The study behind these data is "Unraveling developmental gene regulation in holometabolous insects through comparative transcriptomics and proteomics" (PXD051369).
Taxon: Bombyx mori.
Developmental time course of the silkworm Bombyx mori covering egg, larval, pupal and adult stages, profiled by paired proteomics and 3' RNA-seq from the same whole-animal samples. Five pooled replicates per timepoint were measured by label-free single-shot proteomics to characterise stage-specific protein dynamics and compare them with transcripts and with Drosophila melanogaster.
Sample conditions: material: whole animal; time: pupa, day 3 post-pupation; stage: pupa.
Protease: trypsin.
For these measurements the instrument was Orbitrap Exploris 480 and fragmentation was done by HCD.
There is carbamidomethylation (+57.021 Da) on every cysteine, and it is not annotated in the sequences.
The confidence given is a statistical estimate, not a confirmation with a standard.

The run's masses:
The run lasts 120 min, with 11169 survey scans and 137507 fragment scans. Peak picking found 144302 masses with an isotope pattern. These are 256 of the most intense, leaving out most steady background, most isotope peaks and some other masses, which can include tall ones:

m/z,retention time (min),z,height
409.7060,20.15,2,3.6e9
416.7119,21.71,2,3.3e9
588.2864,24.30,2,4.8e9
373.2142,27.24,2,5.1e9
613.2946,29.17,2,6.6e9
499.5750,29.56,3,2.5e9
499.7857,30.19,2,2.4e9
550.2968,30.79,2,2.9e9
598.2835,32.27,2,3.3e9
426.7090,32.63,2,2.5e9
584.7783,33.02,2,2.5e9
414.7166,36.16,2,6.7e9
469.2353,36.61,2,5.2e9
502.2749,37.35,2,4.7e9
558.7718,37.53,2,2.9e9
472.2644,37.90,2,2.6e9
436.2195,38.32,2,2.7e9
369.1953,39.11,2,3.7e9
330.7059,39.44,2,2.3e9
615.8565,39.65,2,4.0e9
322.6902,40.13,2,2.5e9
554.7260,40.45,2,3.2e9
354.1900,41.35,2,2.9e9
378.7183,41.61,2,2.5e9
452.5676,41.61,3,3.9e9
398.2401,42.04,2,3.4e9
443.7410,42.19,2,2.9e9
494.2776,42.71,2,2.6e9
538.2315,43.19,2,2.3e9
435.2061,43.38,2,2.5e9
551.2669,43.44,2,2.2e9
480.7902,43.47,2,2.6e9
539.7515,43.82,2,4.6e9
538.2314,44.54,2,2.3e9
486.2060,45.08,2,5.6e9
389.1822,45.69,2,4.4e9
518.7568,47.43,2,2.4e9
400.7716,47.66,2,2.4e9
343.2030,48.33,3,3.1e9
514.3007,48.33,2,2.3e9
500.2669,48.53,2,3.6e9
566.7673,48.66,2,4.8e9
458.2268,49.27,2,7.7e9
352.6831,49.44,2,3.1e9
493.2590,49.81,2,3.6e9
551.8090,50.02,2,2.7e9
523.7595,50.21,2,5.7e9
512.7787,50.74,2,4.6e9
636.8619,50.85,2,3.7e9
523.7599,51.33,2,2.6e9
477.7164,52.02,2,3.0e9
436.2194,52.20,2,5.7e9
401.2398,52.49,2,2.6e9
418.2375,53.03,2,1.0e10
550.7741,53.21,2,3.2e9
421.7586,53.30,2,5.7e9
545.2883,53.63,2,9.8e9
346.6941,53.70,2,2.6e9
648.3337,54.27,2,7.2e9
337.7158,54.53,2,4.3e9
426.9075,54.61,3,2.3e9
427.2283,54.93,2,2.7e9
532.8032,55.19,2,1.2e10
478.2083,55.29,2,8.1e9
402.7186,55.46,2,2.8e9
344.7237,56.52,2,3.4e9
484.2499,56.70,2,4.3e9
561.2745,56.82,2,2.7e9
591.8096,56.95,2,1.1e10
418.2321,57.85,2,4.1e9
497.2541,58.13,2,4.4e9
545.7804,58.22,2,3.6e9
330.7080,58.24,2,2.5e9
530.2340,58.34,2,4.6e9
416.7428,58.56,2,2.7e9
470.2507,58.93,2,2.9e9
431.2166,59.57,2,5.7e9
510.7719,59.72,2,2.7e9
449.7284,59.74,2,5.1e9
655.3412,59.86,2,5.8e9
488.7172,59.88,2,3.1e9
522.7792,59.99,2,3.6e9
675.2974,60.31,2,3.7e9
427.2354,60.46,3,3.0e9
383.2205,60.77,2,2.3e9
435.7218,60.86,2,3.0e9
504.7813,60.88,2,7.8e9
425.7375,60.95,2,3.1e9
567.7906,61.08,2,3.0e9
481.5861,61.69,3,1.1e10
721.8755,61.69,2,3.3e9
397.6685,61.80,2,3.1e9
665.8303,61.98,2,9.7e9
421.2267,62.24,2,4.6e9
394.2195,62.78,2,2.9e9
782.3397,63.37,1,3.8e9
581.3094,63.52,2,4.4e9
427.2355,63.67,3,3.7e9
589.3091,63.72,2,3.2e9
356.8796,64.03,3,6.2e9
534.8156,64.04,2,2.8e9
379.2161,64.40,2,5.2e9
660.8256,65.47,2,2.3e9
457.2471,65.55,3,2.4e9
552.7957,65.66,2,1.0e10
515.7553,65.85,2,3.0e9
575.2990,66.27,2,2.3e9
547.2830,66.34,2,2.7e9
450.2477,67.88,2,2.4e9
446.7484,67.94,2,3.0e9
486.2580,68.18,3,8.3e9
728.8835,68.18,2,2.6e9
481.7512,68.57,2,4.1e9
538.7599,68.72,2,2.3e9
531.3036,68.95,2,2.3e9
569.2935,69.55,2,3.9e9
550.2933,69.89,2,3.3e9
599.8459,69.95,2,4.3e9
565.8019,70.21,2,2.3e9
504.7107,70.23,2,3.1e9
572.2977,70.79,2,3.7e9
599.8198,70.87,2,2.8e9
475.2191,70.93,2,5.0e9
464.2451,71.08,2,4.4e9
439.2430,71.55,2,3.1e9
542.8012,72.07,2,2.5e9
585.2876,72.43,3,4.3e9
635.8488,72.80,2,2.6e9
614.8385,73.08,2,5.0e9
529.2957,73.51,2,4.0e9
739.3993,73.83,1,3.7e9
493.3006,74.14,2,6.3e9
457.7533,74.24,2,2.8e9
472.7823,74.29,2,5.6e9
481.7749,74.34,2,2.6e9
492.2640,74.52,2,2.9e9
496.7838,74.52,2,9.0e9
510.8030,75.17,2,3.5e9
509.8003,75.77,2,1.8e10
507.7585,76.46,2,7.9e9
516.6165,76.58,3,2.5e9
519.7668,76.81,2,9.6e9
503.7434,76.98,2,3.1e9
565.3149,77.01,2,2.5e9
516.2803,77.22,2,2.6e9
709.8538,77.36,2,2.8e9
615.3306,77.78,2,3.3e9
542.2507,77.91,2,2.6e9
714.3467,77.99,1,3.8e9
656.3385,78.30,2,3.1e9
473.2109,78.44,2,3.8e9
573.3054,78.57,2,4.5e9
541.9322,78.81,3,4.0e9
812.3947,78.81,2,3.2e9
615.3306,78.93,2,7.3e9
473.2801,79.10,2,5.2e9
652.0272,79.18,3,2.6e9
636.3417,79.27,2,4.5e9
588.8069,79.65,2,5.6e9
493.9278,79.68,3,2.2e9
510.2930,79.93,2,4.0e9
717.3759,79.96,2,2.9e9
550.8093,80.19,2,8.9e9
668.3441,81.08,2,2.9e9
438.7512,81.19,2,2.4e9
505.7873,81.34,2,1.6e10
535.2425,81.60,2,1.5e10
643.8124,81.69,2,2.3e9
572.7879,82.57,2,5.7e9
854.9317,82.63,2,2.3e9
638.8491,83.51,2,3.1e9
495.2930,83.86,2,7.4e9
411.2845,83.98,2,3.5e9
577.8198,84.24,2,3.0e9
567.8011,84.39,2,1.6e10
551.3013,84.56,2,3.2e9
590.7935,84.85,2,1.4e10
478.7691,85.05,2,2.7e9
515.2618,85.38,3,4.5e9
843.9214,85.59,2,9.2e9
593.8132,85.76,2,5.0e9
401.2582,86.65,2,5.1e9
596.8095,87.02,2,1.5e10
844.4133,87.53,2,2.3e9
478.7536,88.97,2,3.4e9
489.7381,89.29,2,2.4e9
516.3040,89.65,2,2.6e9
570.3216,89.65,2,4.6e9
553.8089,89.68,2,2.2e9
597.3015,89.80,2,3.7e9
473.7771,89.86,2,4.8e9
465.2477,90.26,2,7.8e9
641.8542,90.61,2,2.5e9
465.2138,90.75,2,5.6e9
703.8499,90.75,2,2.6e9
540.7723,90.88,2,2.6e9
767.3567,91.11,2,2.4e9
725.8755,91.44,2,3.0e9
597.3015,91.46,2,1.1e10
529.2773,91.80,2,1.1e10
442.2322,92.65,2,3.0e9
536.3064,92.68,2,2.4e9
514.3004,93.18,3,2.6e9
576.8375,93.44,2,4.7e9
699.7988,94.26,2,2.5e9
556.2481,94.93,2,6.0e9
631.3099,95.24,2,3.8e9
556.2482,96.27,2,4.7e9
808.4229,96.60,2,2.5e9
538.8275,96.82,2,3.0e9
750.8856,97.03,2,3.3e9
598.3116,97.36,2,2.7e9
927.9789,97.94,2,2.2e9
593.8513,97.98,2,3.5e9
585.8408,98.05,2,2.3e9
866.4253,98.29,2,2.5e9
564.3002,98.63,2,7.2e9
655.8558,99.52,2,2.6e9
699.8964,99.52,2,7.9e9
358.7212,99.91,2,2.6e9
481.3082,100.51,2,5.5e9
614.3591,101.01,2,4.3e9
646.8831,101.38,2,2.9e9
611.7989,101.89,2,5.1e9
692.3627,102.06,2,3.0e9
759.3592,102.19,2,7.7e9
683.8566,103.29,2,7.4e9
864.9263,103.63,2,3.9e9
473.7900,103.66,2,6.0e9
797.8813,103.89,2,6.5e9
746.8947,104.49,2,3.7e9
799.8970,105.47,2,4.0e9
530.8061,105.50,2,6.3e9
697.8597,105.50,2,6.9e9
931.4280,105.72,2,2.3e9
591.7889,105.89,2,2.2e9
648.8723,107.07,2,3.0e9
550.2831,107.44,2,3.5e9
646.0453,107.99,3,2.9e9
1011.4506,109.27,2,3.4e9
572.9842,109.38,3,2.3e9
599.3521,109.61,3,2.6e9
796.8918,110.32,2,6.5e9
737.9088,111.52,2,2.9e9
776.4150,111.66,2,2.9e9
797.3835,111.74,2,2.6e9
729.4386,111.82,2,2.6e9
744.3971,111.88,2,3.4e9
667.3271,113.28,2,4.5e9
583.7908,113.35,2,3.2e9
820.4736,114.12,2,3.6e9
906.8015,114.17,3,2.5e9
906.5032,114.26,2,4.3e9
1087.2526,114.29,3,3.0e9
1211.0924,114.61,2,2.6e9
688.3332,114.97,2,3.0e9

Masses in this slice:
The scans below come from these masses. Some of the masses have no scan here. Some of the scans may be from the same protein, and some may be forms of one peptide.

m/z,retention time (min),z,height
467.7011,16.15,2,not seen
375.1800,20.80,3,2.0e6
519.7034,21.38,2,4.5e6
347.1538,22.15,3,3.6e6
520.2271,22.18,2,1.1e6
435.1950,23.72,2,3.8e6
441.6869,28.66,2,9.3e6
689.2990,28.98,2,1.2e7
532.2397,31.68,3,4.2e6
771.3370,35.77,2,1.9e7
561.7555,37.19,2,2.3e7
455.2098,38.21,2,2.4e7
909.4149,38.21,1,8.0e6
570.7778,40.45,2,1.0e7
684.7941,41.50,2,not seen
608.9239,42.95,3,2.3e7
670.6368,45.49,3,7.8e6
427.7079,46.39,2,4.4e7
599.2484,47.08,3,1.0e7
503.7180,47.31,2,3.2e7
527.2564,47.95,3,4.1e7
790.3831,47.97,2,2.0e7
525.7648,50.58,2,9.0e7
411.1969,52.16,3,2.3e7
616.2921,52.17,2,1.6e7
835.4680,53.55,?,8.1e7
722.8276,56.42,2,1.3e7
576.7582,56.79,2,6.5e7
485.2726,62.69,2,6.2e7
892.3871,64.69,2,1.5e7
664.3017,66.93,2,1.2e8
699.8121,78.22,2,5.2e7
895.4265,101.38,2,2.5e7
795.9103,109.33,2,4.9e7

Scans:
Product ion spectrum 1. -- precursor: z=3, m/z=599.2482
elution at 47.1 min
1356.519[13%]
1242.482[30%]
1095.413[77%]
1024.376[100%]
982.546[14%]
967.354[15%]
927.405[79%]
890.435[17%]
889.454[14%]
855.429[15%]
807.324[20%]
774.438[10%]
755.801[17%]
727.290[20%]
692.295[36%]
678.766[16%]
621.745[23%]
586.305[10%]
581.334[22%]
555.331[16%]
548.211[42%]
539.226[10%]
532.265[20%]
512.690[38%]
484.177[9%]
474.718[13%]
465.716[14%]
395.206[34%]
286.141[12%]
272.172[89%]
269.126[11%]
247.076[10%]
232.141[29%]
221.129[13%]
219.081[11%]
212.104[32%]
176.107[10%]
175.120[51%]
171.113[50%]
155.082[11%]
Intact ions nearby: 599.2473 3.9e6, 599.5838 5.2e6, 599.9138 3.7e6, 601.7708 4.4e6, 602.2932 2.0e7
Explained peaks: 175.120 y1, 232.141 y2, 395.206 y3, 532.265 y4, 692.295 y5, 807.324 y6, 967.354 y7, 484.177 y7²⁺, 1024.376 y8, 512.690 y8²⁺, 1095.413 y9, 548.211 y9²⁺, 1242.482 y10, 621.745 y10²⁺, 1356.519 y11, 678.766 y11²⁺, 727.290 y12²⁺, 755.801 y13²⁺, 171.113 b2, 286.141 b3, 155.082 int(GP), 212.104 int(PN), 269.126 int(GPN)
Top candidate: VADGPNFAGCDCHYGR
Confidence in the match: 99%
Next best: nothing close
From: Hemolin (A0A8R2G963)

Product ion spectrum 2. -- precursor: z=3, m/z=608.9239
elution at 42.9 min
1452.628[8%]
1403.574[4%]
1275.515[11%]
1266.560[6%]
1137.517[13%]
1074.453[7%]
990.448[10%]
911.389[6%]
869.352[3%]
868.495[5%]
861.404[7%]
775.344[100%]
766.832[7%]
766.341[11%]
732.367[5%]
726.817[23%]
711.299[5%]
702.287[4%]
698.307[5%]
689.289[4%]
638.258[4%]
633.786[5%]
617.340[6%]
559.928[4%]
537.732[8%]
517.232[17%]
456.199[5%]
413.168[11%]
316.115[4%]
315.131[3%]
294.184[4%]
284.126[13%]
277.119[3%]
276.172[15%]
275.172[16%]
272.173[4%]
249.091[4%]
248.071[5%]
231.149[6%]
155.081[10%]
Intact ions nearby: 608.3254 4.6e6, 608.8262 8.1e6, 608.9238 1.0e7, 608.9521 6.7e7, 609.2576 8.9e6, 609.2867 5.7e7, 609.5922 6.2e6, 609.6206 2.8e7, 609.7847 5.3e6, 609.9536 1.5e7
Explained peaks: 911.389 y9, 456.199 y9²⁺, 1074.453 y10, 537.732 y10²⁺, 869.352 y15²⁺, 248.071 b2
Top candidate: SCQEFVYGGCHGGPNR
Confidence in the match: 90%
Next best: nothing close
From: Hemolin (A0A8R2G963)
Probable co-eluting peptide: FKPGEEFEEDRADGAK (3+), giving 275.172 y3, 276.172 b2, 617.340 y6, 732.367 y7, 861.404 y8, 990.448 y9, 1137.517 y10, 1266.560 y11, 1452.628 y13

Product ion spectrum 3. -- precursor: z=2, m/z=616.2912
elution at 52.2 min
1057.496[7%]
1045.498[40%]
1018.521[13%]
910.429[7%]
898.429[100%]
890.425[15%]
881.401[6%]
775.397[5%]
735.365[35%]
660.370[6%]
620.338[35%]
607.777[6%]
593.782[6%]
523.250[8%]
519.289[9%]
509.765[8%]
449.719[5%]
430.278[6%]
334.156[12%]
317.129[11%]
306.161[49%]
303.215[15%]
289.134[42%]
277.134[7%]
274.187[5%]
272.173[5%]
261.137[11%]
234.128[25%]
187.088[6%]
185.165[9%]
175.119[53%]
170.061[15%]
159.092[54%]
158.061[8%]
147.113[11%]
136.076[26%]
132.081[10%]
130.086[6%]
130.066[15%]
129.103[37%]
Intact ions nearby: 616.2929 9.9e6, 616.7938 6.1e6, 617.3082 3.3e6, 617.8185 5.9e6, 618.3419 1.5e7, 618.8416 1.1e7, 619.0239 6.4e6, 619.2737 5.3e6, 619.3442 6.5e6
Explained peaks: 175.119 y1, 303.215 y2, 519.289 y4, 620.338 y5, 735.365 y6, 898.429 y7, 449.719 y7²⁺, 1045.498 y8, 523.250 y8²⁺, 334.156 b2, 881.401 y7-NH3, 306.161 a2, 607.777 precursor-NH3²⁺, 136.076 Y immonium, 159.092 W immonium
Top candidate: WFYDTSEKR
Confidence in the match: 99%
Next best: nothing close
From: Hemolin (A0A8R2G963)

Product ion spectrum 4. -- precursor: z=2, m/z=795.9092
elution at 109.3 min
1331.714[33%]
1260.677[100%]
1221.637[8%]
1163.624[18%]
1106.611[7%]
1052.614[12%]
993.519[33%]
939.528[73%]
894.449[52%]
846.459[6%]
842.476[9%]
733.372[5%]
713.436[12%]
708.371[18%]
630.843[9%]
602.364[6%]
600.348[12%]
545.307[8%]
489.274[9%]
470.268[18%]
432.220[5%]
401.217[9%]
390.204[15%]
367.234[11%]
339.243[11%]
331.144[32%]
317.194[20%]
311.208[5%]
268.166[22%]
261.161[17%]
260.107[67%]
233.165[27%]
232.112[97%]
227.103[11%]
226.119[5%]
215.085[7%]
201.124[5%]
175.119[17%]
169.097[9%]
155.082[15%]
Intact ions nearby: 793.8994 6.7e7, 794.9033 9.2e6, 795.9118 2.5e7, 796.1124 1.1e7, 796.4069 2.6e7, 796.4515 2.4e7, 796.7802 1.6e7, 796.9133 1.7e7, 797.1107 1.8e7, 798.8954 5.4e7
Explained peaks: 175.119 y1, 317.194 y3, 432.220 y4, 545.307 y5, 708.371 y6, 894.449 y7, 993.519 y8, 1106.611 y9, 1163.624 y10, 1260.677 y11, 630.843 y11²⁺, 1331.714 y12, 260.107 b2, 331.144 b3, 232.112 a2, 155.082 int(PG), 169.097 int(AP), 226.119 int(APG), 268.166 int(VAP), 367.234 int(PGLV)
Top candidate: CVAPGLVWYLDAAR
Confidence in the match: 99%
Next best: nothing close
From: Hemolin (A0A8R2G963)
Probable co-eluting peptide: FLEVIKPFCSILPEIAKPER (3+), giving 261.161 b2, 390.204 b3, 401.217 y3, 489.274 b4, 600.348 y5, 713.436 y6, 842.476 y7, 939.528 y8, 1052.614 y9, 1221.637 b10

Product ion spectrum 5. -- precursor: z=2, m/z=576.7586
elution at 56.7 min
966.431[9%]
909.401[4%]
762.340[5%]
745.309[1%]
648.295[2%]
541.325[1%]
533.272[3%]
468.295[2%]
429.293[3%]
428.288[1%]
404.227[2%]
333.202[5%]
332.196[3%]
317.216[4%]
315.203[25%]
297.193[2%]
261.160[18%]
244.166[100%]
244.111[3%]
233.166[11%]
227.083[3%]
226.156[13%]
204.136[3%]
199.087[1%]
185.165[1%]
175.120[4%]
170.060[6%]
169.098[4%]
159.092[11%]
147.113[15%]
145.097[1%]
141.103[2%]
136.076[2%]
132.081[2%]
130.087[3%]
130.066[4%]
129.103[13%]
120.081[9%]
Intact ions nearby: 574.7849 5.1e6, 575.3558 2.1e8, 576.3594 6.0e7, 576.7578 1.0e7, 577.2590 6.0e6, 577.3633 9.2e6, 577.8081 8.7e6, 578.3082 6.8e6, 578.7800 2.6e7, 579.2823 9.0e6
Explained peaks: 175.120 y1, 404.227 y3, 533.272 y4, 648.295 y5, 762.340 y6, 909.401 y7, 966.431 y8, 244.111 b2, 745.309 y6-NH3, 120.081 F immonium, 159.092 W immonium
Top candidate: WGFNDETQR
Confidence in the match: 99%
Next best: nothing close
From: Hemolin (A0A8R2G963)

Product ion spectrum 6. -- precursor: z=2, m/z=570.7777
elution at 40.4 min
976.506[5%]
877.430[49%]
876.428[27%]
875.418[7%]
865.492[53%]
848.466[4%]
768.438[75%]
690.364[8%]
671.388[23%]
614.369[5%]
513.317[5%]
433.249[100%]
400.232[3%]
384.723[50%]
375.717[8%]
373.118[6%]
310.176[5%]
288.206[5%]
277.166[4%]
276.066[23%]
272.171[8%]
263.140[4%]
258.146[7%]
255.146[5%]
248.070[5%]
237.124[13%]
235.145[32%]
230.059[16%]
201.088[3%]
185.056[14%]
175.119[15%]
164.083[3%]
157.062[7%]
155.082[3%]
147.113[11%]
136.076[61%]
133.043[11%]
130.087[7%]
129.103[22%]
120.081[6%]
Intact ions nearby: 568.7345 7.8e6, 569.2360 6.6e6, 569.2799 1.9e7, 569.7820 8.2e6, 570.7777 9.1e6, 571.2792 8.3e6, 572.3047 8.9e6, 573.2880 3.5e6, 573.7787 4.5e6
Explained peaks: 175.119 y1, 272.171 y2, 400.232 y3, 513.317 y4, 614.369 y5, 671.388 y6, 768.438 y7, 384.723 y7²⁺, 865.492 y8, 433.249 y8²⁺, 276.066 b2, 373.118 b3, 255.146 y2-NH3, 375.717 y7-H2O²⁺, 848.466 y8-NH3, 133.043 a1, 248.070 a2, 155.082 int(PG)
Top candidate: CDPPGTLQPR
Confidence in the match: 99%
Next best: nothing close
From: Hemolin (A0A8R2G963)

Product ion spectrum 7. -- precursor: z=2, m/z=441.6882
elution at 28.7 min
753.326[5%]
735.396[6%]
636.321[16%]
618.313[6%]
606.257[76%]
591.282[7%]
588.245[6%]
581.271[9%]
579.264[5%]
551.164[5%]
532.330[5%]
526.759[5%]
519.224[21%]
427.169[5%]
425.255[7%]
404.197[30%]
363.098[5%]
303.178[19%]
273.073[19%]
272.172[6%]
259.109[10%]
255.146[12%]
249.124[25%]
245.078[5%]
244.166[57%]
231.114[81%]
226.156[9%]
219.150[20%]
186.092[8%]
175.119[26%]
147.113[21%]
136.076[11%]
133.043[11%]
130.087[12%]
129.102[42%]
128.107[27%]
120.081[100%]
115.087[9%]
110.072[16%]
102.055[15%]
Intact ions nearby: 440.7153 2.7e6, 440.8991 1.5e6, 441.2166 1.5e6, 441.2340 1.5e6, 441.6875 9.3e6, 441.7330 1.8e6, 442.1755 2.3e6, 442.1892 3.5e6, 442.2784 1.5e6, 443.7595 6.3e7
Explained peaks: 147.113 y1, 244.166 y2, 404.197 y3, 519.224 y4, 606.257 y5, 753.326 y6, 129.102 y1-H2O, 130.087 y1-NH3, 226.156 y2-H2O, 588.245 y5-H2O, 259.109 b2-H2O, 102.055 a1, 249.124 a2, 363.098 int(SDC), 120.081 F immonium, 133.043 C(cam) immonium
Top candidate: EFSDCPK
Confidence in the match: 99%
Next best: nothing close
From: Hemolin (A0A8R2G963)

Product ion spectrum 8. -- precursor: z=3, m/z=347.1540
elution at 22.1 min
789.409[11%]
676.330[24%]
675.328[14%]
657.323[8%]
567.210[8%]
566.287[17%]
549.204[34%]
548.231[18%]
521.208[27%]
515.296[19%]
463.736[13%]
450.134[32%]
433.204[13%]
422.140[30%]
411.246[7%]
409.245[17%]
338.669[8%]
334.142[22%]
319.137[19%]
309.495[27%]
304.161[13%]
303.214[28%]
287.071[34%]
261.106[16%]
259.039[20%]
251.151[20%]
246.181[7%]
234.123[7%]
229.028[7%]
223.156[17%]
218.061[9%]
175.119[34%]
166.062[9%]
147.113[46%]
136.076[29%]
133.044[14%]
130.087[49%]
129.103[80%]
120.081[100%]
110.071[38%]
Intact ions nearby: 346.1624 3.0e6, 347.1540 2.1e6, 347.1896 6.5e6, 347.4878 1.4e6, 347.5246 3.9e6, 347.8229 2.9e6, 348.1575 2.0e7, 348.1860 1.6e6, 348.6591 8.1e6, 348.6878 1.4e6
Explained peaks: 175.119 y1, 303.214 y2, 515.296 y4, 675.328 y5, 657.323 y5-H2O, 120.081 F immonium, 133.044 C(cam) immonium
Top candidate: FGCCPDKR
Confidence in the match: 98%
Next best: nothing close
From: Hemolin (A0A8R2G963)
Probable co-eluting peptide: LHLKDEER (3+), giving 251.151 b2, 304.161 y2, 433.204 y3, 548.231 y4, 676.330 y5, 789.409 y6

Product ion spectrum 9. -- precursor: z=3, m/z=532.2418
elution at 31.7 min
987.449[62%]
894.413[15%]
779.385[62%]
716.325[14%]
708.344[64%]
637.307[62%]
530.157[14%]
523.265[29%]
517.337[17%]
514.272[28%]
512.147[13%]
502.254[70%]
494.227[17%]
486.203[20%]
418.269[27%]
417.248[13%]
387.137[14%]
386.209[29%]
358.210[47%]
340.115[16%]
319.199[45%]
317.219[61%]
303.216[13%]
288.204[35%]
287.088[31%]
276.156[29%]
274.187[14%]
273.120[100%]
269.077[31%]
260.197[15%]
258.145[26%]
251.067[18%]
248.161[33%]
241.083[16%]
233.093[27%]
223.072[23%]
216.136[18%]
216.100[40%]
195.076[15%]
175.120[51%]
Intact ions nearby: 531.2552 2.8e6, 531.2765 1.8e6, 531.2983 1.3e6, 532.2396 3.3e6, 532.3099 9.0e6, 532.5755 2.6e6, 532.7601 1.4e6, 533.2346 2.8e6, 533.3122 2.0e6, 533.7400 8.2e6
Explained peaks: 276.156 y2, 502.254 y4, 987.449 y8, 494.227 y8²⁺, 716.325 y12²⁺, 258.145 y2-H2O
Top candidate: YNDSKPCEVPEEK
Confidence in the match: 90%
Next best: nothing close
From: Hemolin (A0A8R2G963)

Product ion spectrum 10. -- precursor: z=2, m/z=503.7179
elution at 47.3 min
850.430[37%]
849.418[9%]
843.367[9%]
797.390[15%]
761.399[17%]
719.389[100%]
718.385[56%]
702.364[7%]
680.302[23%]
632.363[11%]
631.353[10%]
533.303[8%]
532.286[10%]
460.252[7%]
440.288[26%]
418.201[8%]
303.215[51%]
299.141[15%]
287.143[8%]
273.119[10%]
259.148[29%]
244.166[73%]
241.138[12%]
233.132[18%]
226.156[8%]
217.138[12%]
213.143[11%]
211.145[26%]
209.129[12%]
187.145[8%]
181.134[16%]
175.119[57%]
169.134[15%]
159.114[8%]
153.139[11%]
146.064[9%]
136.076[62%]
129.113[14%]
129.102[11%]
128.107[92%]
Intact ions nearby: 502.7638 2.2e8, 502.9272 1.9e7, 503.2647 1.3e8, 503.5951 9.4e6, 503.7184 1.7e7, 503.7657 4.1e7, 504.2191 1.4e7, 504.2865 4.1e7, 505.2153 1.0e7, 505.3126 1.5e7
Explained peaks: 175.119 y1, 418.201 y3, 680.302 y5, 843.367 y6, 299.141 a2, 129.113 R immonium, 136.076 Y immonium
Top candidate: YYFDNER
Confidence in the match: 65%
Next best: something else - 35%
From: Hemolin (A0A8R2G963), if the peptide is right

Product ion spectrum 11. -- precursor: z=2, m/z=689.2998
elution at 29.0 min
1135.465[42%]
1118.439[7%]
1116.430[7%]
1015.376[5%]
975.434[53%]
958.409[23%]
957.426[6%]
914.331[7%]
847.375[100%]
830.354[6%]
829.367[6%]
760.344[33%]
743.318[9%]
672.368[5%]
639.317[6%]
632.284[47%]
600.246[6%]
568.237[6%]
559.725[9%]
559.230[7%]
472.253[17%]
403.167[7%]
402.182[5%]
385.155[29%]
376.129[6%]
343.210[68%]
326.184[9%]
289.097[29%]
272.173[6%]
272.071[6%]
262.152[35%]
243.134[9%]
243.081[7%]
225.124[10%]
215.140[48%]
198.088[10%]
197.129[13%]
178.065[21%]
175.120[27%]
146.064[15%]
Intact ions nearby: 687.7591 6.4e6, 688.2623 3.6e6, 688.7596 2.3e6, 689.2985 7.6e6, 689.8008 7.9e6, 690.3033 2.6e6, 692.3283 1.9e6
Explained peaks: 175.120 y1, 343.210 y3, 472.253 y4, 632.284 y5, 760.344 y6, 847.375 y7, 975.434 y8, 1135.465 y9, 568.237 y9²⁺, 243.134 b2, 403.167 b3, 326.184 y3-NH3, 743.318 y6-NH3, 829.367 y7-H2O, 830.354 y7-NH3, 957.426 y8-H2O, 958.409 y8-NH3, 1118.439 y9-NH3, 559.230 y9-H2O²⁺, 559.725 y9-NH3²⁺, 225.124 b2-H2O, 385.155 b3-H2O, 600.246 b5-H2O, 215.140 a2, 289.097 int(CQ), 376.129 int(CQS), 402.182 int(LCQ)
Top candidate: ELCQSQCEPAR
Confidence in the match: 99%
Next best: nothing close
From: Hemolin (A0A8R2G963)

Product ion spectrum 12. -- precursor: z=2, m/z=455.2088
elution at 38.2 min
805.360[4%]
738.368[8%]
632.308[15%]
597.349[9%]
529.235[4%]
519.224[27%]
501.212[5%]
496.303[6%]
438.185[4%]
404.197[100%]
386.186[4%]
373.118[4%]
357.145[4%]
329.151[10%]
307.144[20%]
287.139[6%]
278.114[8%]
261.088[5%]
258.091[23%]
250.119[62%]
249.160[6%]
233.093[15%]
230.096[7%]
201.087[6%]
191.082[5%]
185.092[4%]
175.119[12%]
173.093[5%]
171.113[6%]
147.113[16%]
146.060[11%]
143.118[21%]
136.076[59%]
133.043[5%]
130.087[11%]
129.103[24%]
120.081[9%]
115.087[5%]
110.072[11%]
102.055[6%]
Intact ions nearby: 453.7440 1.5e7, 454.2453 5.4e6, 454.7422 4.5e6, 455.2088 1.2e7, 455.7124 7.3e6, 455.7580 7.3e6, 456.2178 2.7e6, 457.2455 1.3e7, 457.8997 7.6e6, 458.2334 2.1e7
Explained peaks: 147.113 y1, 307.144 y2, 404.197 y3, 519.224 y4, 632.308 y5, 278.114 b2, 129.103 y1-H2O, 130.087 y1-NH3, 386.186 y3-H2O, 501.212 y4-H2O, 261.088 b2-NH3, 250.119 a2, 230.096 int(PC-CO), 258.091 int(PC), 373.118 int(DPC), 133.043 C(cam) immonium, 136.076 Y immonium
Top candidate: NYIDPCK
Confidence in the match: 90%
Next best: nothing close
From: Hemolin (A0A8R2G963)

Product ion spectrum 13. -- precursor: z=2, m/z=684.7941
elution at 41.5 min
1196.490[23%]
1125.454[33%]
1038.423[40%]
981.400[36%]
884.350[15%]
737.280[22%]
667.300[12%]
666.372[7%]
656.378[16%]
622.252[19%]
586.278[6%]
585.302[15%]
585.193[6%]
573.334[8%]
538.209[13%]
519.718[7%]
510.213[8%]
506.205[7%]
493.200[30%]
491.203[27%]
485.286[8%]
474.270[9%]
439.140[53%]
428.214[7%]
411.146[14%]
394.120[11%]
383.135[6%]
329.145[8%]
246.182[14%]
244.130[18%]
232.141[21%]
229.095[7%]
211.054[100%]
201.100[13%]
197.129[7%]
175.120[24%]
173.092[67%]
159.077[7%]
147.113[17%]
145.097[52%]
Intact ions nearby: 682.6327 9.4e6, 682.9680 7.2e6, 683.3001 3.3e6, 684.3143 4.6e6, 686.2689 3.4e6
Explained peaks: 147.113 y1, 622.252 y5, 737.280 y6, 884.350 y7, 981.400 y8, 491.203 y8²⁺, 1038.423 y9, 519.718 y9²⁺, 1125.454 y10, 1196.490 y11, 173.092 b2, 244.130 b3, 145.097 a2, 159.077 int(AS)
Top candidate: TAASGPFDEGCEK
Confidence in the match: 99%
Next best: nothing close
From: Hemolin (A0A8R2G963)

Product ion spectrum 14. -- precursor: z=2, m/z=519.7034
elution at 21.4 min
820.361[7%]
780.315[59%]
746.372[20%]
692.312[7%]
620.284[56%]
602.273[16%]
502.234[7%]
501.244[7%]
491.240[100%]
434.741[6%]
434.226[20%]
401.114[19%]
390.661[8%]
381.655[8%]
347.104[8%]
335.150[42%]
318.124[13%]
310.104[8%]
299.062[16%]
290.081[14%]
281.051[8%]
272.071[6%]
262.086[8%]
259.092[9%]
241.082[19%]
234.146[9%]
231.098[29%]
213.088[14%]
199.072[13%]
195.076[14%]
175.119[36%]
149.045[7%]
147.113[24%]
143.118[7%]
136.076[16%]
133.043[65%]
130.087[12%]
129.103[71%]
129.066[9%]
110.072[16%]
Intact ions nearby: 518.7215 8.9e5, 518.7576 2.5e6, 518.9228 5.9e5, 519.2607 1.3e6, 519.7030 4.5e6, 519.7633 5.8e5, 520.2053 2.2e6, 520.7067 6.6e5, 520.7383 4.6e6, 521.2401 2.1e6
Explained peaks: 175.119 y1, 335.150 y2, 491.240 y4, 620.284 y5, 780.315 y6, 390.661 y6²⁺, 259.092 b2, 318.124 y2-NH3, 602.273 y5-H2O, 381.655 y6-H2O²⁺, 241.082 b2-H2O, 401.114 b3-H2O, 231.098 a2, 262.086 int(EC-CO), 272.071 int(EC-H2O), 290.081 int(EC), 347.104 int(CEG), 133.043 C(cam) immonium
Top candidate: EECEGVCR
Confidence in the match: 99%
Next best: nothing close
From: Hemolin (A0A8R2G963)

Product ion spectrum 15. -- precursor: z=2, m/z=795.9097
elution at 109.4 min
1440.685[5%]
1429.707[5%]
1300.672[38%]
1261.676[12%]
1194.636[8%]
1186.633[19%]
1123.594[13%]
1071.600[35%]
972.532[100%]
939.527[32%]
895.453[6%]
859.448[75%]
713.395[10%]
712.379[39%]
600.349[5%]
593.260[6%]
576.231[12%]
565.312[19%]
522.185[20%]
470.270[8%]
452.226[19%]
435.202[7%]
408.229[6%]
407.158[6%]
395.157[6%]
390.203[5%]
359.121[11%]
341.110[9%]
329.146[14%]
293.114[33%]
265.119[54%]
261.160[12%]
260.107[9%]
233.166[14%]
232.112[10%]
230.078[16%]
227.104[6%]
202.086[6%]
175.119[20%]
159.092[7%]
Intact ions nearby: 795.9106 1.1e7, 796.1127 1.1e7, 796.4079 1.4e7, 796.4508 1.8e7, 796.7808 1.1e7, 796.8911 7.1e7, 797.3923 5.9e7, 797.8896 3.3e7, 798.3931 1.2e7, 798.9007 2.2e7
Explained peaks: 175.119 y1, 260.107 b2, 232.112 a2, 159.092 W immonium
Top candidate: CVAPGLVWYLDAAR
Confidence in the match: 45%
Next best: MAGQLGAHLM[+15.9949]HPRR - 10%; something else - 45%
From: Hemolin (A0A8R2G963), if the peptide is right

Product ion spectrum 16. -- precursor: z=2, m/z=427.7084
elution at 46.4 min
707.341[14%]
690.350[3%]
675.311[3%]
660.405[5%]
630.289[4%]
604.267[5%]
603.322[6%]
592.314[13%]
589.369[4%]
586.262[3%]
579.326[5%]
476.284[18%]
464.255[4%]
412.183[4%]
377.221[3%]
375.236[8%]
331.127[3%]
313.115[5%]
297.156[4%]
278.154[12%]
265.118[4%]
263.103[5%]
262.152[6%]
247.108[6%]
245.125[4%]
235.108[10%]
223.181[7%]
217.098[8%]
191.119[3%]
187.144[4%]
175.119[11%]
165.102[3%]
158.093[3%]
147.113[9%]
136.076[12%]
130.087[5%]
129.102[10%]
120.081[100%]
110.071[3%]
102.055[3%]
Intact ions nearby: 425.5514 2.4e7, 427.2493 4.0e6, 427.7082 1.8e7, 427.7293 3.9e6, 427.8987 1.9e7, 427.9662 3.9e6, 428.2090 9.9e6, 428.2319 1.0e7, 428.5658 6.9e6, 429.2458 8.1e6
Explained peaks: 147.113 y1, 278.154 y2, 377.221 y3, 464.255 y4, 592.314 y6, 707.341 y7, 263.103 b2, 129.102 y1-H2O, 130.087 y1-NH3, 235.108 a2, 331.127 int(DGAS), 120.081 F immonium
Top candidate: FDGASVMK
Confidence in the match: 99%
Next best: nothing close
From: Hemolin (A0A8R2G963)

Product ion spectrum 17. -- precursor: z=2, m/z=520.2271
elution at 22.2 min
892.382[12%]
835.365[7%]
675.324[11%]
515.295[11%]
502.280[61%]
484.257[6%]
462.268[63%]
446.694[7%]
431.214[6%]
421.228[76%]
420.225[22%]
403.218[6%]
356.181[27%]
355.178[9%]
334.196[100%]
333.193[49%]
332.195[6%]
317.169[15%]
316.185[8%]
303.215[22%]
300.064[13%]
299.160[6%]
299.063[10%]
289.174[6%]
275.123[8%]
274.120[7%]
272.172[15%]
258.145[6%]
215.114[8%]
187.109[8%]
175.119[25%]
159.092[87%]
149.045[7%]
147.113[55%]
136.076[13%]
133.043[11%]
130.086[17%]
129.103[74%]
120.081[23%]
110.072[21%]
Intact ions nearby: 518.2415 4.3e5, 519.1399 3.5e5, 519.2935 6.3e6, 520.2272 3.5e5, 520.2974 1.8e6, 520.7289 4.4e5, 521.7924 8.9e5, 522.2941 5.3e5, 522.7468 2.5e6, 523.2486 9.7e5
Same neutral mass as scan 8, in a different charge state and at about the same time. The peaks in common include that scan's y1, y2, y4 and y5.
Explained peaks: 175.119 y1, 303.215 y2, 515.295 y4, 258.145 y4²⁺, 675.324 y5, 835.365 y6, 892.382 y7, 446.694 y7²⁺, 120.081 F immonium, 133.043 C(cam) immonium
Top candidate: FGCCPDKR
Confidence in the match: 90%
Next best: nothing close
From: Hemolin (A0A8R2G963)

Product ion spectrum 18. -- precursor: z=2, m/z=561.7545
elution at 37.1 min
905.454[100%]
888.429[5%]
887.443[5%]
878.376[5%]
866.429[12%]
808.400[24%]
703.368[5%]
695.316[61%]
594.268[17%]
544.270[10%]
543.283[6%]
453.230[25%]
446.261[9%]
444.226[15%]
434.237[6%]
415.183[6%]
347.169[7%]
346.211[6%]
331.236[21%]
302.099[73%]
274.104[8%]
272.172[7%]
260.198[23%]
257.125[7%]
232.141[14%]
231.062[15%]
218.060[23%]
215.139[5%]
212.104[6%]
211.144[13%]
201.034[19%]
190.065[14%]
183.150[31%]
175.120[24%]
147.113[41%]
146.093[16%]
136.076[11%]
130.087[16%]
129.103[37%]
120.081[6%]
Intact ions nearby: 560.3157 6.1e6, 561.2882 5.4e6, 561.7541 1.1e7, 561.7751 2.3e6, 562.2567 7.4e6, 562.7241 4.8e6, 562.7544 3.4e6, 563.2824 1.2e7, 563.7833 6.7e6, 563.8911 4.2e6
Explained peaks: 175.120 y1, 434.237 y4, 594.268 y5, 695.316 y6, 808.400 y7, 905.454 y8, 453.230 y8²⁺, 218.060 b2, 887.443 y8-H2O, 888.429 y8-NH3, 444.226 y8-H2O²⁺, 190.065 a2, 183.150 int(PL-CO), 211.144 int(PL), 215.139 int(LT)
Top candidate: GCPLTCATSR
Confidence in the match: 99%
Next best: nothing close
From: Hemolin (A0A8R2G963)

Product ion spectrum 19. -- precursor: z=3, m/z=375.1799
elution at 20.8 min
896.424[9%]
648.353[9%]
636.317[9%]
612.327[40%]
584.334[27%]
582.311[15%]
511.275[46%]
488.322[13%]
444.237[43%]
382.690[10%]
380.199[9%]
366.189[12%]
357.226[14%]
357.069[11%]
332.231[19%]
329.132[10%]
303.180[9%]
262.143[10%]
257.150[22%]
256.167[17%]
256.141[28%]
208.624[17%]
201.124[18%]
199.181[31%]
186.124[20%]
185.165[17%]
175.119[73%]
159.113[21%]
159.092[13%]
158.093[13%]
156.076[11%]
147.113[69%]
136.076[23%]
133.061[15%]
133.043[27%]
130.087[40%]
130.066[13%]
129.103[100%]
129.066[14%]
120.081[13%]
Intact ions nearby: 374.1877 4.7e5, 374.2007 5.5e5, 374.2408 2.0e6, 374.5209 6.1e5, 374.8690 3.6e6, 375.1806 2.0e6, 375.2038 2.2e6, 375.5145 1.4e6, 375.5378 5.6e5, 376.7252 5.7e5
Explained peaks: 147.113 y1, 332.231 y3, 488.322 y5, 648.353 y6, 129.103 y1-H2O, 130.087 y1-NH3, 380.199 y7-H2O²⁺, 329.132 b3-H2O, 133.043 a1
Top candidate: CSVECGVGKK
Confidence in the match: 90%
Next best: nothing close
From: Hemolin (A0A8R2G963)

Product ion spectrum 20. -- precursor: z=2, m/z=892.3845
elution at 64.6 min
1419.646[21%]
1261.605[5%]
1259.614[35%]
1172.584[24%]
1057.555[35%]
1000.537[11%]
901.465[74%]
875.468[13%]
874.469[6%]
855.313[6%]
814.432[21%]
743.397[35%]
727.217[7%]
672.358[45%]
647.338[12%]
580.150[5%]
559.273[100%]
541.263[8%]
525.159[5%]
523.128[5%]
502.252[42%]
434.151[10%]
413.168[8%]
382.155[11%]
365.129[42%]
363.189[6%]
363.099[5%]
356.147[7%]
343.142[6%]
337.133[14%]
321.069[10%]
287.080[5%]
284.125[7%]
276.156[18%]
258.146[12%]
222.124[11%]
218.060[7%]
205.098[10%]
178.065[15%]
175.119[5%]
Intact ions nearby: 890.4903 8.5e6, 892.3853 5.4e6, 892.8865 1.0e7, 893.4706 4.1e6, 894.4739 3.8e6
Explained peaks: 276.156 y2, 502.252 y4, 559.273 y5, 672.358 y6, 743.397 y7, 814.432 y8, 901.465 y9, 1000.537 y10, 1057.555 y11, 1172.584 y12, 1259.614 y13, 1419.646 y14, 205.098 b2, 365.129 b3, 525.159 b4, 727.217 b6, 258.146 y2-H2O, 541.263 y5-H2O, 337.133 a3, 218.060 int(GC), 284.125 int(GPE), 321.069 int(CC), 356.147 int(PEE), 363.099 int(CSD), 413.168 int(GPEE), 523.128 int(CCSD)
Top candidate: FGCCSDGVSAALGPEEK
Confidence in the match: 99%
Next best: nothing close
From: Hemolin (A0A8R2G963)

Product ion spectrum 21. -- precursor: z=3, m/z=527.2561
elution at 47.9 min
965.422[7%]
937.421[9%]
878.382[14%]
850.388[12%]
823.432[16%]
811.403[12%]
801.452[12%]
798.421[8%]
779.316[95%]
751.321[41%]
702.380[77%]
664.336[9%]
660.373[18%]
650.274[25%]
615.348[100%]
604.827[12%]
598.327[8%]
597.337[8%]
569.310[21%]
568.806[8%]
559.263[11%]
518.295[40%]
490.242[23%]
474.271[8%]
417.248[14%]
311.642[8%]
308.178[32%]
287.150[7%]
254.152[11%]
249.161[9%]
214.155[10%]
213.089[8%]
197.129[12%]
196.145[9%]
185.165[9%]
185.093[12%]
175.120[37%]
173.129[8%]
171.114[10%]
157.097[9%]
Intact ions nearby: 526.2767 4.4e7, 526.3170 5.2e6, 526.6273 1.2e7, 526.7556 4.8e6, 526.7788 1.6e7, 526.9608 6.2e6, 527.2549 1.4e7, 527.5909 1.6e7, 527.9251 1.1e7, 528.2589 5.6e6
Explained peaks: 175.120 y1, 417.248 y3, 518.295 y4, 615.348 y5, 308.178 y5²⁺, 702.380 y6, 801.452 y7, 490.242 b4, 650.274 b5, 779.316 b6, 878.382 b7, 965.422 b8, 597.337 y5-H2O, 598.327 y5-NH3, 287.150 b2-NH3, 751.321 a6, 850.388 a7, 937.421 a8, 157.097 int(SP-CO), 185.093 int(SP)
Top candidate: FRGECEVSPTLER
Confidence in the match: 99%
Next best: nothing close
From: Hemolin (A0A8R2G963)

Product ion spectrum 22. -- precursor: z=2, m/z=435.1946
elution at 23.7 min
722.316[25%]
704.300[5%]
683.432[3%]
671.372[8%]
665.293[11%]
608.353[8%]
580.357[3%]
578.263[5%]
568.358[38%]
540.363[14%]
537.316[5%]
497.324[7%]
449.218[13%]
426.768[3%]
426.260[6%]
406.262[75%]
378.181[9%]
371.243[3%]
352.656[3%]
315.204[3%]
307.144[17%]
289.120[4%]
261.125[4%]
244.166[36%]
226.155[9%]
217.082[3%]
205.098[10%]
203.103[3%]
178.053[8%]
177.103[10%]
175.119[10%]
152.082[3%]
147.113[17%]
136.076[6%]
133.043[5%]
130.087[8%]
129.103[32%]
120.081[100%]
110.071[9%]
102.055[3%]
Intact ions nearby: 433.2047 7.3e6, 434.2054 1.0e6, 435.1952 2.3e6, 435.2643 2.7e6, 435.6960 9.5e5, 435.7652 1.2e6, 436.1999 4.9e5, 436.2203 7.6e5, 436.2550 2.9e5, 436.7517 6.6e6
Explained peaks: 147.113 y1, 307.144 y2, 378.181 y3, 449.218 y4, 578.263 y5, 665.293 y6, 722.316 y7, 205.098 b2, 129.103 y1-H2O, 130.087 y1-NH3, 704.300 y7-H2O, 352.656 y7-H2O²⁺, 177.103 a2, 217.082 int(SE), 102.055 E immonium, 120.081 F immonium, 133.043 C(cam) immonium
Top candidate: FGSEAACK
Confidence in the match: 99%
Next best: nothing close
From: Hemolin (A0A8R2G963)

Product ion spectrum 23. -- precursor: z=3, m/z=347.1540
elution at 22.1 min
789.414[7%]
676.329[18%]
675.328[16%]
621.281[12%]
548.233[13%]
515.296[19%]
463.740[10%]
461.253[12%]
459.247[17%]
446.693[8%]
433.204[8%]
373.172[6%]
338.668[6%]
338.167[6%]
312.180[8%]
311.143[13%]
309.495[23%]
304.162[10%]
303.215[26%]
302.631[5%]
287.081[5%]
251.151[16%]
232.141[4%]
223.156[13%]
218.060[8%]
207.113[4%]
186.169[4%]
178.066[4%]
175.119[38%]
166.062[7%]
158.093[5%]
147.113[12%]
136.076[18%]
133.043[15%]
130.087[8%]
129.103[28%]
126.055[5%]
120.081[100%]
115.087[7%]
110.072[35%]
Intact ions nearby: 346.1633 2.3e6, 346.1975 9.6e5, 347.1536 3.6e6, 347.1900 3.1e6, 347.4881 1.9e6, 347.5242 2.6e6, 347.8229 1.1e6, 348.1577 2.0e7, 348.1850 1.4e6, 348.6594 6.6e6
Same precursor as scan 8 and at about the same time. Recurring here: scan 8's y1, y2, y4 and y5.
Explained peaks: 175.119 y1, 303.215 y2, 515.296 y4, 675.328 y5, 338.167 y5²⁺, 446.693 y7²⁺, 158.093 y1-NH3, 120.081 F immonium, 133.043 C(cam) immonium
Top candidate: FGCCPDKR
Confidence in the match: 99%
Next best: nothing close
From: Hemolin (A0A8R2G963)
Probable co-eluting peptide: LHLKDEER (3+), giving 251.151 b2, 304.162 y2, 433.204 y3, 548.233 y4, 676.329 y5, 789.414 y6

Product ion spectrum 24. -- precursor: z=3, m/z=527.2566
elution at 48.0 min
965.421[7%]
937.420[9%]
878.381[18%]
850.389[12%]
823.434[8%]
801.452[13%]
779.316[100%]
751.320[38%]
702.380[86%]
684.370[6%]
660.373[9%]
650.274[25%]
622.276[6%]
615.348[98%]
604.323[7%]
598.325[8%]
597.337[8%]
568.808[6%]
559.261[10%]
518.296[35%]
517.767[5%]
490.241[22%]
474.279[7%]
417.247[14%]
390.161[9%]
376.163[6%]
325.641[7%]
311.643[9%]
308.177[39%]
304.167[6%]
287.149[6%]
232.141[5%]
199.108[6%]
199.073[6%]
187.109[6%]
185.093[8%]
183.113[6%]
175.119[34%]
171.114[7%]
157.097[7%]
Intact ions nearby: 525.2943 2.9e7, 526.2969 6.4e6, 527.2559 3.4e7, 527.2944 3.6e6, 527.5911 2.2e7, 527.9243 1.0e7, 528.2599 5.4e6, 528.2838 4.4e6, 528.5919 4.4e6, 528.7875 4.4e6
The same precursor as scan 21 and at about the same time. Recurring here: scan 21's b8, y1, y3, y4, y5, y5²⁺, y6 and y7.
Explained peaks: 175.119 y1, 417.247 y3, 518.296 y4, 615.348 y5, 308.177 y5²⁺, 702.380 y6, 801.452 y7, 490.241 b4, 650.274 b5, 325.641 b5²⁺, 779.316 b6, 390.161 b6²⁺, 878.381 b7, 965.421 b8, 597.337 y5-H2O, 598.325 y5-NH3, 684.370 y6-H2O, 287.149 b2-NH3, 622.276 a5, 751.320 a6, 850.389 a7, 937.420 a8, 157.097 int(SP-CO), 171.114 int(PT-CO), 185.093 int(SP), 187.109 int(VS), 199.108 int(PT)
Top candidate: FRGECEVSPTLER
Confidence in the match: 99%
Next best: nothing close
From: Hemolin (A0A8R2G963)

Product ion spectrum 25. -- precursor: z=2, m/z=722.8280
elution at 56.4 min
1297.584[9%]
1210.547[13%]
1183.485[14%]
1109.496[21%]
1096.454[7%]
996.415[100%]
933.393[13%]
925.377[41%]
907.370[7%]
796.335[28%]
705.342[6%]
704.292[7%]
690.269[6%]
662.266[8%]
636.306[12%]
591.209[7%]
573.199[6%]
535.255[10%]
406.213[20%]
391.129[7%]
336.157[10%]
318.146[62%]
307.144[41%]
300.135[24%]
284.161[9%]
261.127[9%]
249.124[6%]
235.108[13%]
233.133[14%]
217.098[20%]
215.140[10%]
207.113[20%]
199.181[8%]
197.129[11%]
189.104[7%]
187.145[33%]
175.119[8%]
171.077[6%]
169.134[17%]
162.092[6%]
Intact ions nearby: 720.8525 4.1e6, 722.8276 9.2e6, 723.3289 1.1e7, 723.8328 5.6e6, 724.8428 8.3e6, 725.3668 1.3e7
Explained peaks: 307.144 y2, 406.213 y3, 535.255 y4, 636.306 y5, 796.335 y6, 925.377 y7, 996.415 y8, 1109.496 y9, 1210.547 y10, 1297.584 y11, 235.108 b2, 336.157 b3, 907.370 y7-H2O, 217.098 b2-H2O, 318.146 b3-H2O, 207.113 a2, 187.145 int(TI-CO), 197.129 int(TI-H2O), 215.140 int(TI), 391.129 int(ECT)
Top candidate: FSTIAECTEVCK
Confidence in the match: 99%
Next best: nothing close
From: Hemolin (A0A8R2G963)

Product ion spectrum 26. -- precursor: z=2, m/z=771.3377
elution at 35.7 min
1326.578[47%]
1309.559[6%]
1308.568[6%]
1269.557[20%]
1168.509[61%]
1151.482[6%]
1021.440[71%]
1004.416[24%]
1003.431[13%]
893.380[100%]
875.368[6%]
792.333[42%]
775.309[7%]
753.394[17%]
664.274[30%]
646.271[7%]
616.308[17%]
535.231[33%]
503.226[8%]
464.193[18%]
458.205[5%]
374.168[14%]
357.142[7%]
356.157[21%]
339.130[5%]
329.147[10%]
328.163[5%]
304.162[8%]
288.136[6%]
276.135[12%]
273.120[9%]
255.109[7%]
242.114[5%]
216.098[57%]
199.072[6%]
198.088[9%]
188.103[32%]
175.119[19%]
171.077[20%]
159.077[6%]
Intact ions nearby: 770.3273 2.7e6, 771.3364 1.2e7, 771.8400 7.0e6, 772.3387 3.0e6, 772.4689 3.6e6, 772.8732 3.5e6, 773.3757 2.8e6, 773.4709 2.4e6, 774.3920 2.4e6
Explained peaks: 175.119 y1, 304.162 y2, 464.193 y3, 535.231 y4, 664.274 y5, 792.333 y6, 893.380 y7, 1021.440 y8, 1168.509 y9, 1269.557 y10, 1326.578 y11, 216.098 b2, 273.120 b3, 374.168 b4, 775.309 y6-NH3, 875.368 y7-H2O, 1003.431 y8-H2O, 1004.416 y8-NH3, 1151.482 y9-NH3, 1308.568 y11-H2O, 1309.559 y11-NH3, 198.088 b2-H2O, 199.072 b2-NH3, 255.109 b3-H2O, 356.157 b4-H2O, 357.142 b4-NH3, 503.226 b5-H2O, 188.103 a2, 159.077 int(TG), 276.135 int(FQ), 329.147 int(QEA)
Top candidate: NTGTFQTQEACER
Confidence in the match: 99%
Next best: nothing close
From: Hemolin (A0A8R2G963)

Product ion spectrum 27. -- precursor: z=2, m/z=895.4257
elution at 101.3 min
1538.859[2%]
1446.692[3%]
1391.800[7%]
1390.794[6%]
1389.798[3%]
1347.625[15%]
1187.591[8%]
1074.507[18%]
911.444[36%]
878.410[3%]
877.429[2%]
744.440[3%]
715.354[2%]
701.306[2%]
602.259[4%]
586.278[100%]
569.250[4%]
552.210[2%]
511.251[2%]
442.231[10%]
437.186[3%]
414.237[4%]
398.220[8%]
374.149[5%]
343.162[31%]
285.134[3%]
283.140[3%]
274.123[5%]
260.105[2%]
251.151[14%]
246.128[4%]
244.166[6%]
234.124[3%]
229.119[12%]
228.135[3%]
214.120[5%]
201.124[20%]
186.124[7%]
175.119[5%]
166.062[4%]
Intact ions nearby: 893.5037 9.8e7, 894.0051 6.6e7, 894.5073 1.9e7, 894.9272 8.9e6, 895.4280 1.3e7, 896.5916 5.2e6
Explained peaks: 175.119 y1, 586.278 y5, 701.306 y6, 911.444 y8, 1074.507 y9, 1187.591 y10, 1347.625 y11, 1446.692 y12, 229.119 b2, 343.162 b3, 442.231 b4, 602.259 b5, 878.410 b7, 569.250 y5-NH3, 201.124 a2, 414.237 a4, 186.124 int(NV-CO), 214.120 int(NV), 228.135 int(IN), 246.128 int(CL-CO), 260.105 int(VC), 274.123 int(CL), 374.149 int(NVC), 437.186 int(CLY)
Top candidate: DINVCLYPLDPGPCR as its M+1 isotope
Confidence in the match: 99%
Next best: nothing close
From: Hemolin (A0A8R2G963)

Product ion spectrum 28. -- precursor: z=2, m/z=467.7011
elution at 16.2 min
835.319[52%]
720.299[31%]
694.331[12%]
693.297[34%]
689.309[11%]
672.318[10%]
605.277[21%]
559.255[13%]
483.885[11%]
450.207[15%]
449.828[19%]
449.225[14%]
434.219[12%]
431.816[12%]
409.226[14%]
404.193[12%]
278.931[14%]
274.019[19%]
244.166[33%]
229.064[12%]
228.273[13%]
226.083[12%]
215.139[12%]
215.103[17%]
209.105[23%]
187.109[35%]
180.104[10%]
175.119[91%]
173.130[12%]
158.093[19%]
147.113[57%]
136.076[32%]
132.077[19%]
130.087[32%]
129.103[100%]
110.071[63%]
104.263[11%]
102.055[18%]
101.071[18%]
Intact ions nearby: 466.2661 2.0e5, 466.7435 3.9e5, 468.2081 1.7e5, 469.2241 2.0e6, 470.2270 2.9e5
Explained peaks: 147.113 y1, 244.166 y2, 404.193 y3, 605.277 y5, 720.299 y6, 835.319 y7, 215.103 b2, 129.103 y1-H2O, 130.087 y1-NH3, 187.109 a2
Top candidate: VDDSNCPK
Confidence in the match: 99%
Next best: nothing close
From: Hemolin (A0A8R2G963)

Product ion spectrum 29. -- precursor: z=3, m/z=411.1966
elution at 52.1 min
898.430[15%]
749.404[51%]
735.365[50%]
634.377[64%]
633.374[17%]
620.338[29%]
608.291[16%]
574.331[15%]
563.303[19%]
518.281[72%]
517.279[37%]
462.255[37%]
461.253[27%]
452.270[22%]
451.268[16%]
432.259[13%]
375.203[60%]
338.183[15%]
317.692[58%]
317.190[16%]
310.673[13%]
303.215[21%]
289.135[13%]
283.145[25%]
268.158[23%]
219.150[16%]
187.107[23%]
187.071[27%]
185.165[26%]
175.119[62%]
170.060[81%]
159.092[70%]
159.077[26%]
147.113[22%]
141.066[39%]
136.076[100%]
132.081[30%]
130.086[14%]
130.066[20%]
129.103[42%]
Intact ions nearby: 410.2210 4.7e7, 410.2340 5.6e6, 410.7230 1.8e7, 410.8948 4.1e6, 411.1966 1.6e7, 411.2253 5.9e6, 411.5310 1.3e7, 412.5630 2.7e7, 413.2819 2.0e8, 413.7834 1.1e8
The same neutral mass as scan 3, at another charge and at about the same time. Shared peaks include that scan's y1, y2, y5, y6 and y7.
Explained peaks: 175.119 y1, 303.215 y2, 432.259 y3, 620.338 y5, 310.673 y5²⁺, 735.365 y6, 898.430 y7, 136.076 Y immonium, 159.092 W immonium
Top candidate: WFYDTSEKR
Confidence in the match: 99%
Next best: nothing close
From: Hemolin (A0A8R2G963)

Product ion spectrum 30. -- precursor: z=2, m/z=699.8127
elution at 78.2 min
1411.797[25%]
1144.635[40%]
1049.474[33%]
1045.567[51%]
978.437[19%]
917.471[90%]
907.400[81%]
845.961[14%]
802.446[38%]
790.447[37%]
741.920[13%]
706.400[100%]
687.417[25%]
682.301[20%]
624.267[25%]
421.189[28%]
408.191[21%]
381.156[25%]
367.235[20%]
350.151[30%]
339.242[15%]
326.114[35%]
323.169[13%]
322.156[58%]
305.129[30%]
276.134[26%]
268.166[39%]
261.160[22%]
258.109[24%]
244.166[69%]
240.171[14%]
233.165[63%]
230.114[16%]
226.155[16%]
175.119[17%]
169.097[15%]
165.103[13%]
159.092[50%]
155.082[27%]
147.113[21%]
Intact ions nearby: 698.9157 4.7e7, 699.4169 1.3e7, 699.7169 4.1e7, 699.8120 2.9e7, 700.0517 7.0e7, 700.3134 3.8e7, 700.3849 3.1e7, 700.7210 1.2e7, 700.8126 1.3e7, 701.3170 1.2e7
Explained peaks: 147.113 y1, 408.191 y3, 624.267 y5, 907.400 y7, 978.437 y8, 1049.474 y9, 350.151 b2, 421.189 b3, 322.156 a2, 159.092 W immonium
Top candidate: WYAAPWSECTK
Confidence in the match: 99%
Next best: nothing close
From: Hemolin (A0A8R2G963)

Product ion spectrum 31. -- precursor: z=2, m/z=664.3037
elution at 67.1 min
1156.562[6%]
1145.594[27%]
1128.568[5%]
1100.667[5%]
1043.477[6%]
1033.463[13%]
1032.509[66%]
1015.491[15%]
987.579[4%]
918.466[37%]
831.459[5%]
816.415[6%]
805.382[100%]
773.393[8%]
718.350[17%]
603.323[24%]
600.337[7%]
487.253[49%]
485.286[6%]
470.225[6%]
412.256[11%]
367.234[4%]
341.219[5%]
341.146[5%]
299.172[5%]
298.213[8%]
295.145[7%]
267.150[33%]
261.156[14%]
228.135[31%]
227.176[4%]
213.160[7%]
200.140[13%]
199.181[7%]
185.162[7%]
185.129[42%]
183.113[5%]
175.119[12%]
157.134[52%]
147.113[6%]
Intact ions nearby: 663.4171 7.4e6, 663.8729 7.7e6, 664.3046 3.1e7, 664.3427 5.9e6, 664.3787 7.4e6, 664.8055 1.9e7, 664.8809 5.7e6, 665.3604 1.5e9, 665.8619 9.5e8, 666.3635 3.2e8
Explained peaks: 147.113 y1, 261.156 y2, 487.253 y4, 600.337 y5, 816.415 y7, 1033.463 y9, 295.145 b2, 470.225 y4-NH3, 267.150 a2, 341.146 int(PEN)
Top candidate: FFGCTDIPENK
Confidence in the match: 99%
Next best: nothing close
From: Hemolin (A0A8R2G963)

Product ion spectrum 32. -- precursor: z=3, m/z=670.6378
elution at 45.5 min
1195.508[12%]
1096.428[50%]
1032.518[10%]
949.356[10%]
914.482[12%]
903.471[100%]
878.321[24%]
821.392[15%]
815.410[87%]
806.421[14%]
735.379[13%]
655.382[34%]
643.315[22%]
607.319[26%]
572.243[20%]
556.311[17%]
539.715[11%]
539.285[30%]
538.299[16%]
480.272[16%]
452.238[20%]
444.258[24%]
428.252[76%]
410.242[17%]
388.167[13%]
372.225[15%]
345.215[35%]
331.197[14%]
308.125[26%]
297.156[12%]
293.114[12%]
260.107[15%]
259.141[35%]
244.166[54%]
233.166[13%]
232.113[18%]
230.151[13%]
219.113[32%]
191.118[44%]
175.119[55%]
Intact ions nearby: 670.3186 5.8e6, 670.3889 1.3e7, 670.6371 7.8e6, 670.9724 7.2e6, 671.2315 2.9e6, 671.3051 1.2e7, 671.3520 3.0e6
Explained peaks: 244.166 y2, 331.197 y3, 428.252 y4, 556.311 y5, 655.382 y6, 815.410 y7, 914.482 y8, 219.113 b2, 1096.428 b9, 410.242 y4-H2O, 538.299 y5-H2O, 539.285 y5-NH3, 539.715 b9-H2O²⁺, 191.118 a2, 230.151 int(TK), 232.113 int(VC-CO), 260.107 int(VC), 388.167 int(CVQ)
Top candidate: FATKEECDDVCVQPSPK
Confidence in the match: 99%
Next best: nothing close
From: Hemolin (A0A8R2G963)

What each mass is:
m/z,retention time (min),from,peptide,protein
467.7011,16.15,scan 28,VDDSNCPK,Hemolin (A0A8R2G963)
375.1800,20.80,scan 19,CSVECGVGKK,Hemolin (A0A8R2G963)
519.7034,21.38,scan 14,EECEGVCR,Hemolin (A0A8R2G963)
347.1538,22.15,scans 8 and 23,FGCCPDKR,Hemolin (A0A8R2G963)
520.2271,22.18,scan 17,FGCCPDKR,Hemolin (A0A8R2G963)
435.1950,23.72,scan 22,FGSEAACK,Hemolin (A0A8R2G963)
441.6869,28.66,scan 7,EFSDCPK,Hemolin (A0A8R2G963)
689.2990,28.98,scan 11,ELCQSQCEPAR,Hemolin (A0A8R2G963)
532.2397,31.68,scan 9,YNDSKPCEVPEEK,Hemolin (A0A8R2G963)
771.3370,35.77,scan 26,NTGTFQTQEACER,Hemolin (A0A8R2G963)
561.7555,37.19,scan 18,GCPLTCATSR,Hemolin (A0A8R2G963)
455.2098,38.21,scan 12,NYIDPCK,Hemolin (A0A8R2G963)
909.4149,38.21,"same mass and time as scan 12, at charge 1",NYIDPCK,Hemolin (A0A8R2G963)
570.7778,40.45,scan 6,CDPPGTLQPR,Hemolin (A0A8R2G963)
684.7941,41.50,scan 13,TAASGPFDEGCEK,Hemolin (A0A8R2G963)
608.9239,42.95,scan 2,SCQEFVYGGCHGGPNR,Hemolin (A0A8R2G963)
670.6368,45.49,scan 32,FATKEECDDVCVQPSPK,Hemolin (A0A8R2G963)
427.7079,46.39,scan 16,FDGASVMK,Hemolin (A0A8R2G963)
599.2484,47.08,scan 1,VADGPNFAGCDCHYGR,Hemolin (A0A8R2G963)
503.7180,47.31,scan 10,YYFDNER (uncertain),"Hemolin (A0A8R2G963), if the peptide is right"
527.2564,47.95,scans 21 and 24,FRGECEVSPTLER,Hemolin (A0A8R2G963)
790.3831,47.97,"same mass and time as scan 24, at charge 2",FRGECEVSPTLER,Hemolin (A0A8R2G963)
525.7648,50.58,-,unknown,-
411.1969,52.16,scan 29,WFYDTSEKR,Hemolin (A0A8R2G963)
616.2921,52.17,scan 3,WFYDTSEKR,Hemolin (A0A8R2G963)
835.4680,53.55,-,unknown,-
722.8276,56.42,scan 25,FSTIAECTEVCK,Hemolin (A0A8R2G963)
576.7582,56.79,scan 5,WGFNDETQR,Hemolin (A0A8R2G963)
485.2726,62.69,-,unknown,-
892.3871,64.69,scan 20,FGCCSDGVSAALGPEEK,Hemolin (A0A8R2G963)
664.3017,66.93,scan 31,FFGCTDIPENK,Hemolin (A0A8R2G963)
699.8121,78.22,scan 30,WYAAPWSECTK,Hemolin (A0A8R2G963)
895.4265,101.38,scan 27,DINVCLYPLDPGPCR as its M+1 isotope,Hemolin (A0A8R2G963)
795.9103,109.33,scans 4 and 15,CVAPGLVWYLDAAR,Hemolin (A0A8R2G963)

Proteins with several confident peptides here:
- Scans 1, 2, 3, 4, 5, 6, 7, 8, 9, 11, 12, 13, 14, 16, 17, 18, 19, 20, 21, 22, 23, 24, 25, 26, 27, 28, 29, 30, 31 and 32: 26 peptides of Hemolin (A0A8R2G963). These scans cover residues 593-602, 611-626, 630-642, 647-657, 676-682, 1476-1496, 1505-1521, 1667-1676, 1710-1725, 1841-1851, 1895-1911, 1958-1968, 1989-1997, 2013-2020, 2023-2032, 2108-2116, 2308-2334, 2351-2363, 2370-2384, 2398-2432 and 2475-2482 of its 3387 residues. Scans 10 and 15 may belong here too.